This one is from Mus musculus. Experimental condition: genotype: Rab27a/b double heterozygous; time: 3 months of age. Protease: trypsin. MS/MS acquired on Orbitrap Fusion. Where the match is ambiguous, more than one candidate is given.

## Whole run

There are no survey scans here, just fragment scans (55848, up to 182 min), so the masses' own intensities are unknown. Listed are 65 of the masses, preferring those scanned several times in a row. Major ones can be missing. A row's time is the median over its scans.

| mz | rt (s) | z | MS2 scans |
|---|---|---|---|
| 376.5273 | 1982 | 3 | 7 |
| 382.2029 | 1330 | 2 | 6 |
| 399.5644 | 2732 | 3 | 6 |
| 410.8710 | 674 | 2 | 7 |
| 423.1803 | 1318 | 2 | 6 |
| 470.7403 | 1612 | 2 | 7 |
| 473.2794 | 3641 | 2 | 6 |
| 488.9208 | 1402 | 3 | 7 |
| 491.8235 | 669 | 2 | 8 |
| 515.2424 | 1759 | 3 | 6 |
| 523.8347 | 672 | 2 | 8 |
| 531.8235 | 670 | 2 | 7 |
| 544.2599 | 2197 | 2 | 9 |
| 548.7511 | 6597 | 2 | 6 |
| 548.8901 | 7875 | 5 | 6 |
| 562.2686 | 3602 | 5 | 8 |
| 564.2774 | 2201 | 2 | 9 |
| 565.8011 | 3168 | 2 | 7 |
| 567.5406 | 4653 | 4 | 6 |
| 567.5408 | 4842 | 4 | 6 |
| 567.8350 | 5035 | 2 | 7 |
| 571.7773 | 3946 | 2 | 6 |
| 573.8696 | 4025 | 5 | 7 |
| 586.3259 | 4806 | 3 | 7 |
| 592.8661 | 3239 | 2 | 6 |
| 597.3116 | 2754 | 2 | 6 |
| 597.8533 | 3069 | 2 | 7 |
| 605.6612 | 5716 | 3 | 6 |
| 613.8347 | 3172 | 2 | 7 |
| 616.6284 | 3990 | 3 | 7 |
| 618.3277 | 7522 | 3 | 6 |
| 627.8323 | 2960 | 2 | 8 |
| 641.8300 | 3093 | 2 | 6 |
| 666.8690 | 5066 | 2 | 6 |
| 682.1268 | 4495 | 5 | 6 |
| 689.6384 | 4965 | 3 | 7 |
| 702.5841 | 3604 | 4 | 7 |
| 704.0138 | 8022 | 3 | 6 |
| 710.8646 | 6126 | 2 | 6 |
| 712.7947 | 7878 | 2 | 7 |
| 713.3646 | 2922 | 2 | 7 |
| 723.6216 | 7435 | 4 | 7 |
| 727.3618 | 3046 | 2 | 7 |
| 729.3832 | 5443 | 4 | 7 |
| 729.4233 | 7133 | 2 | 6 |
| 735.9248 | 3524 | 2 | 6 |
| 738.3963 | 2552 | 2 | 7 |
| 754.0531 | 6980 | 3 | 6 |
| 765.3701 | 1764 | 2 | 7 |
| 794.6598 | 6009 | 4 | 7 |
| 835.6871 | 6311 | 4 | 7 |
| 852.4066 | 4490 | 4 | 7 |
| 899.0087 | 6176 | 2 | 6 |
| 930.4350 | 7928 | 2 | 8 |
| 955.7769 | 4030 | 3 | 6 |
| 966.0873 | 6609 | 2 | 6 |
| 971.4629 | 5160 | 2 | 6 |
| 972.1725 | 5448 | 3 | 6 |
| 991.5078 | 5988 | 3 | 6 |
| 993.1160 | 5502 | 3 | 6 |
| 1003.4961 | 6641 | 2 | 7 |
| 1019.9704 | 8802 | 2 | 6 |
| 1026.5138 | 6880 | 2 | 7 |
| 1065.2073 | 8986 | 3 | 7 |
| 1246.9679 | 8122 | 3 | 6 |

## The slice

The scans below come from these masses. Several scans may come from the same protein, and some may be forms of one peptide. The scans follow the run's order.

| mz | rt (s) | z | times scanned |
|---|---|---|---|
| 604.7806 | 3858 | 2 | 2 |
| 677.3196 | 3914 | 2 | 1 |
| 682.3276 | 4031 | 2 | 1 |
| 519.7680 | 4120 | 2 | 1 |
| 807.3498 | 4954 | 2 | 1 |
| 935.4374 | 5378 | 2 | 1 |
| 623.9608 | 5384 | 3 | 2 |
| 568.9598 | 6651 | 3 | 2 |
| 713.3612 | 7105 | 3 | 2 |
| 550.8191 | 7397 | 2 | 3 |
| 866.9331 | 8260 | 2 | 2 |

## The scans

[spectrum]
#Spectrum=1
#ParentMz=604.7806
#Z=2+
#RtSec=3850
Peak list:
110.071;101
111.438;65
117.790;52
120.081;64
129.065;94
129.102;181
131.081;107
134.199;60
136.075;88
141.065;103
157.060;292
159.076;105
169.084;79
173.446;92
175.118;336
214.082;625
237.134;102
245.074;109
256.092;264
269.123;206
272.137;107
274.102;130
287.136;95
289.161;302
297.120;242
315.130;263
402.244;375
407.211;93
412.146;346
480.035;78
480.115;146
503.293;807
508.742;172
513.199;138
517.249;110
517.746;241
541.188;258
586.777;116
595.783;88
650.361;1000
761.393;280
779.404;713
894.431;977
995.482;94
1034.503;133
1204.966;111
Identified fragments: y_1 +R 175.12; y_2 +N 289.16; y_3 +L 402.24; y_4 +T 503.29; y_5 +F 650.36; y_6 +E 779.40; y_7 +D 894.43; y_8 +T 995.48; b_2 +(fo)-GA 157.06; b_3 +G 214.08; b_4 +T 315.13; y_2-NH3 272.14; y_6-H2O 761.39; y_9-H2O++ 517.75; b_4-H2O 297.12; b_5-H2O 412.15; b_6-H2O 541.19; a_2 129.07; a_4 287.14; internal-GT-CO 131.08; internal-GT-H2O 141.07; internal-GT 159.08; internal-DE 245.07; internal-GTD-H2O 256.09; internal-GTD 274.10; imm. F 120.08
Possible sequences:
* (fo)-GAGTDEFTLNR [90%]
From: Annexin A3 (Anxa3, O35639)

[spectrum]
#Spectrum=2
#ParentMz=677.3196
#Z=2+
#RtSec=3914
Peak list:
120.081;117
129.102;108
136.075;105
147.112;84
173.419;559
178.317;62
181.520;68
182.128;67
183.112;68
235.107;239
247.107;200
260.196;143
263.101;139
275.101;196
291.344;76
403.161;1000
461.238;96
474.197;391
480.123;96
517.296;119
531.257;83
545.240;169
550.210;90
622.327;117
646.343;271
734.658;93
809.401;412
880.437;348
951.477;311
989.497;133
Identified fragments: y_1 +K 147.11; y_2 +L 260.20; y_4 +QE 517.30; y_5 +E 646.34; y_6 +Y 809.40; y_7 +A 880.44; y_8 +A 951.48; b_2 +(pyro)-QY 275.10; b_3 +Q 403.16; b_4 +A 474.20; y_1-H2O 129.10; a_2 247.11; internal-AY 235.11; internal-YEQE 550.21; imm. Y 136.08
Possible sequences:
* (pyro)-QYQAAYEQELK [99%]
From: Annexin A3 (Anxa3, O35639)

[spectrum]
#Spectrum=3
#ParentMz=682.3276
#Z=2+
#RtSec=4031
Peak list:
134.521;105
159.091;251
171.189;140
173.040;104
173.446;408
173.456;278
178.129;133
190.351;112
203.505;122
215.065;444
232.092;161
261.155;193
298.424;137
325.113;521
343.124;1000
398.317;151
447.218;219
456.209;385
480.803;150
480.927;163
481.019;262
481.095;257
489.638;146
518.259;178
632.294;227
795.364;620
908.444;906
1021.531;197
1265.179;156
Identified fragments: y_2 +NK 261.16; y_4 +GE 447.22; y_5 +A 518.26; y_6 +N 632.29; y_7 +Y 795.36; y_8 +L 908.44; y_9 +I 1021.53; b_2 +(fo)-DA 215.07; b_3 +Q 343.12; b_4 +I 456.21; b_3-H2O 325.11
Possible sequences:
* (fo)-DAQILYNAGENK [85%]
From: Annexin A3 (Anxa3, O35639)

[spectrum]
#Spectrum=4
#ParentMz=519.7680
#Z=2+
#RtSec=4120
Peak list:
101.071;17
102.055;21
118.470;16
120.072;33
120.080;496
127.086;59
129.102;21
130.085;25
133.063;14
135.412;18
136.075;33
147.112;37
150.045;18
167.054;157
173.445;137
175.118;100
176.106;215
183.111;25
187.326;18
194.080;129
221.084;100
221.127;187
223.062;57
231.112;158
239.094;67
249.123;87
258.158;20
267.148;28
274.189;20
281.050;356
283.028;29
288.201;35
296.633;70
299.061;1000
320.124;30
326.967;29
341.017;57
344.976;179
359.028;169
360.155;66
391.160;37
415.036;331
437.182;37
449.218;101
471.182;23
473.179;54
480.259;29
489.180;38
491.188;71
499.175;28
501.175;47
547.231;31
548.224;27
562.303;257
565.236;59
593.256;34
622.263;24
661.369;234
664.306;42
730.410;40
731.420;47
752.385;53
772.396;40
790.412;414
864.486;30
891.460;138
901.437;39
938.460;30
Identified fragments: y_1 +R 175.12; y_2 +L 288.20; y_3 +C[+58.0055] 449.22; y_4 +L 562.30; y_5 +V 661.37; y_6 +E 790.41; y_7 +T 891.46; b_2 +FT 249.12; y_6-H2O 772.40; b_2-H2O 231.11; b_3-H2O 360.16; a_2 221.13; imm. E 102.06; imm. F 120.08
Possible sequences:
* FTEVLC[+58.0055]LR [90%]
From: Annexin A3 (Anxa3, O35639)

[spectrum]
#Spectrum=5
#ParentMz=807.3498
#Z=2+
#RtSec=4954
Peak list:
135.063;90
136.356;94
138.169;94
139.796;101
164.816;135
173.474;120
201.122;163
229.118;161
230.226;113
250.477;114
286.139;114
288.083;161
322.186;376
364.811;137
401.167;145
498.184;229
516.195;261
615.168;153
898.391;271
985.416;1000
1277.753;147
Identified fragments: y_2 +FR 322.19; y_8 898.39; y_9 +S 985.42; b_2 +(fo)-SL 229.12; b_3 +G 286.14; b_4 +D 401.17; b_5 +D 516.20; b_5-H2O 498.18; a_2 201.12; internal-GDD 288.08
Possible sequences:
* (fo)-SLGDDISSETSGDFR [55%]
* S(fo)LGDDISSETSGDFR [30%]
The peaks do not settle the modification site.
From: Annexin A3 (Anxa3, O35639)

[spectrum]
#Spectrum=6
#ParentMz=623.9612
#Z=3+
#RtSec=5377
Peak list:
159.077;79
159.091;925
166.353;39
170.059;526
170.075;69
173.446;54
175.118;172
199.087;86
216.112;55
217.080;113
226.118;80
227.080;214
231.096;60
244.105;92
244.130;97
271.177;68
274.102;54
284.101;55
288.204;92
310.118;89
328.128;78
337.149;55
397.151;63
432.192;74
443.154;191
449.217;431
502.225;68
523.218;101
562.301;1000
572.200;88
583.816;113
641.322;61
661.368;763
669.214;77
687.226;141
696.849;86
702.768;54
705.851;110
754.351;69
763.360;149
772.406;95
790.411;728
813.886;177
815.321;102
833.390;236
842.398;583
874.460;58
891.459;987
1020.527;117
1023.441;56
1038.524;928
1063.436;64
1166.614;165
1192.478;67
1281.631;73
Against scan 4, the neutral mass is about 831.34 Da heavier. The peaks in common include that scan's y_1, y_2, y_3, y_4, y_5, y_6 and y_7.
Identified fragments: y_1 +R 175.12; y_2 +L 288.20; y_3 +C[+58.0055] 449.22; y_4 +L 562.30; y_5 +V 661.37; y_6 +E 790.41; y_7 +T 891.46; y_8 +F 1038.52; y_9 +K 1166.61; y_9++ 583.82; y_10 +D 1281.63; y_10++ 641.32; y_11++ +E 705.85; y_12++ +D 763.36; y_13++ +T 813.89; y_14++ +G 842.40; b_2 +WG 244.11; y_2-NH3 271.18; y_3-NH3 432.19; y_6-H2O 772.41; y_8-H2O 1020.53; y_11-H2O++ 696.85; y_12-H2O++ 754.35; y_14-H2O++ 833.39; b_7-NH3 815.32; b_9-NH3 1063.44; b_10-NH3 1192.48; a_2 216.11; internal-GT 159.08; internal-TD 217.08; internal-TE 231.10; internal-DK 244.13; internal-GTD 274.10; imm. W 159.09
Possible sequences:
* WGTDEDKFTEVLC[+58.0055]LR [90%]
From: Annexin A3 (Anxa3, O35639)

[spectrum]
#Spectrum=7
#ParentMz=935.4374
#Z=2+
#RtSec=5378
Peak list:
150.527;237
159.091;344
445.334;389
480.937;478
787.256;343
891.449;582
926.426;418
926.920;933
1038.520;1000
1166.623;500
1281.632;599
Same neutral mass as scan 6, at another charge and at about the same time. Recurring here: scan 6's y_7, y_8, y_9 and y_10.
Identified fragments: y_7 891.45; y_8 +F 1038.52; y_9 +K 1166.62; y_10 +D 1281.63; precursor-H2O++ 926.43; precursor-NH3++ 926.92; imm. W 159.09
Possible sequences:
* WGTDEDKFTEVLC[+58.0055]LR [90%]
From: Annexin A3 (Anxa3, O35639)

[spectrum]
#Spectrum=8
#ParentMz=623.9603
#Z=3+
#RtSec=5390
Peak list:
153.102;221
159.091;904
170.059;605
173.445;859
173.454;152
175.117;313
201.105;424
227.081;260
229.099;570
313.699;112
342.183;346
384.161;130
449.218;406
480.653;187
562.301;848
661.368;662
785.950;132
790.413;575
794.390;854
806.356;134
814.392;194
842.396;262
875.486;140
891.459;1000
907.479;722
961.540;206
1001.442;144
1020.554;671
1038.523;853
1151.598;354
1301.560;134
Same precursor as scan 6 and at about the same time. Shared peaks include that scan's y_1, y_3, y_4, y_5, y_6, y_7, y_8 and y_14++.
Identified fragments: y_1 +R 175.12; y_3 +C[+58.0055]L 449.22; y_4 +L 562.30; y_5 +V 661.37; y_6 +E 790.41; y_7 +T 891.46; y_8 +F 1038.52; y_14++ 842.40; imm. W 159.09
Possible sequences:
* WGTDEDKFTEVLC[+58.0055]LR [90%]
From: Annexin A3 (Anxa3, O35639)
Probably mixed in: PMILGYWNVR/2 at m/z 624.83, with b_2 229.10; b_3 342.18; y_6 794.39; y_7 907.48; y_8 1020.55; y_9 1151.60

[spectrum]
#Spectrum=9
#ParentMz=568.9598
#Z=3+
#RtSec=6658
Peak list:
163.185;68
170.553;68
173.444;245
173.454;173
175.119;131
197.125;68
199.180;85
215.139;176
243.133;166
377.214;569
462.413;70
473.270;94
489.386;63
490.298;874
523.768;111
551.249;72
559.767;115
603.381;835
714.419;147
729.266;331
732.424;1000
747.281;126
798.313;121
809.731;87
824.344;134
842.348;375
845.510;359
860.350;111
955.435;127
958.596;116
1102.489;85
Identified fragments: y_1 +R 175.12; y_3 +TT 377.21; y_4 +L 490.30; y_5 +I 603.38; y_6 +E 732.42; y_7 +I 845.51; y_8 +L 958.60; b_8 747.28; b_11 +LIE 1102.49; y_4-NH3 473.27; y_6-H2O 714.42; b_8-H2O 729.27; b_9-H2O 842.35; b_10-H2O 955.44; internal-LT 215.14; internal-IE 243.13
Possible sequences:
* GTGTDEDALIEILTTR [90%]
From: Annexin A3 (Anxa3, O35639)

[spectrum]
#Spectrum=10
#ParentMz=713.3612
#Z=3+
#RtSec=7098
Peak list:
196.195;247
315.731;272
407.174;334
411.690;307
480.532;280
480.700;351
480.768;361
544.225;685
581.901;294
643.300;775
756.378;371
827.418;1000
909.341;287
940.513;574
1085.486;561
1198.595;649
Identified fragments: y_3 +C[+58.0055]AR 407.17; y_4 +H 544.23; y_5 +V 643.30; y_6 +I 756.38; y_7 +A 827.42; y_8 +L 940.51; b_10 1085.49; b_11 +L 1198.60
Possible sequences:
* GELSGHFEDLLLAIVHC[+58.0055]AR [90%]
From: Annexin A3 (Anxa3, O35639)

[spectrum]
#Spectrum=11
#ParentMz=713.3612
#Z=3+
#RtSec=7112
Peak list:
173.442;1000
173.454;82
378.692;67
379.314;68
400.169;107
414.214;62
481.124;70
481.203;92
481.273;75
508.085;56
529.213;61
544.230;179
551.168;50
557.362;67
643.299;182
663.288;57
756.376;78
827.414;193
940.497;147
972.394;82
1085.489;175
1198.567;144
The same precursor as scan 10 and at about the same time. The peaks in common include that scan's b_10, y_4, y_5, y_6, y_7 and y_8.
Identified fragments: y_4 544.23; y_5 +V 643.30; y_6 +I 756.38; y_6++ 378.69; y_7 +A 827.41; y_7++ 414.21; y_8 +L 940.50; b_9 972.39; b_10 +L 1085.49; b_11 +L 1198.57
Possible sequences:
* GELSGHFEDLLLAIVHC[+58.0055]AR [90%]
From: Annexin A3 (Anxa3, O35639)

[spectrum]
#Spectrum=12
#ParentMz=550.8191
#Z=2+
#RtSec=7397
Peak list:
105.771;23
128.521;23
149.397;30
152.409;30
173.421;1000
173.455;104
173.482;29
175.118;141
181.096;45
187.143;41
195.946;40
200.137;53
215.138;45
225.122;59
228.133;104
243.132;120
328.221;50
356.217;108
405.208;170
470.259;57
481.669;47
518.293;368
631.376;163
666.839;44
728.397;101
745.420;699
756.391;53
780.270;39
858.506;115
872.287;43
Identified fragments: y_1 +R 175.12; y_3 +TE 405.21; y_4 +L 518.29; y_5 +I 631.38; y_6 +N 745.42; y_7 +I 858.51; b_2 +(fo)-TL 243.13; b_3 +I 356.22; b_4 +N 470.26; y_6-NH3 728.40; b_2-H2O 225.12; a_2 215.14; a_3 328.22; internal-IN-CO 200.14; internal-IN 228.13
Possible sequences:
* (fo)-TLINILTER [90%]
From: Annexin A3 (Anxa3, O35639)

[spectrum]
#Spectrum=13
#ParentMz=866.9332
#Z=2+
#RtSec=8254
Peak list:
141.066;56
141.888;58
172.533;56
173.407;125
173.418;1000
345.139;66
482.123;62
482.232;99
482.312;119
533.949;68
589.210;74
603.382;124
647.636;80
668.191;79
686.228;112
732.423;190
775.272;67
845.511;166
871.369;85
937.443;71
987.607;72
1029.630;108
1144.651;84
Identified fragments: y_5 603.38; y_6 +E 732.42; y_7 +I 845.51; y_9 +AL 1029.63; y_10 +D 1144.65; b_4 345.14; b_6 +DE 589.21; b_8 +DA 775.27; b_7-H2O 686.23
Possible sequences:
* (fo)-GTGTDEDALIEILTTR [30%]
From: Annexin A3 (Anxa3, O35639), if the peptide is right

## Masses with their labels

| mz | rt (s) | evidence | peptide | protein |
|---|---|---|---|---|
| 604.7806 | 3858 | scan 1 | (fo)-GAGTDEFTLNR | Anxa3 |
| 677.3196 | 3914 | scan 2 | (pyro)-QYQAAYEQELK | Anxa3 |
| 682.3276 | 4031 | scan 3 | (fo)-DAQILYNAGENK | Anxa3 |
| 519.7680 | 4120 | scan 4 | FTEVLC[+58.0055]LR | Anxa3 |
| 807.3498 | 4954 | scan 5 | (fo)-SLGDDISSETSGDFR (site uncertain) | Anxa3 |
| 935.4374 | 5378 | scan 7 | WGTDEDKFTEVLC[+58.0055]LR | Anxa3 |
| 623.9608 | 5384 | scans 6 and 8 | WGTDEDKFTEVLC[+58.0055]LR | Anxa3 |
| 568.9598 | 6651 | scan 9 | GTGTDEDALIEILTTR | Anxa3 |
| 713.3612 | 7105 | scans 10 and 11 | GELSGHFEDLLLAIVHC[+58.0055]AR | Anxa3 |
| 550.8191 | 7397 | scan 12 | (fo)-TLINILTER | Anxa3 |
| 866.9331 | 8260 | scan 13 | (fo)-GTGTDEDALIEILTTR (only a guess) | Anxa3, if the peptide is right |

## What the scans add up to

- Scans 1, 2, 3, 4, 5, 6, 7, 8, 9, 10, 11 and 12: 9 peptides of Annexin A3 (Anxa3, O35639). These scans cover residues 40-48, 59-69, 105-120, 139-153, 178-204, 230-248 and 264-274 of its 323 residues. Scan 13 may belong here too.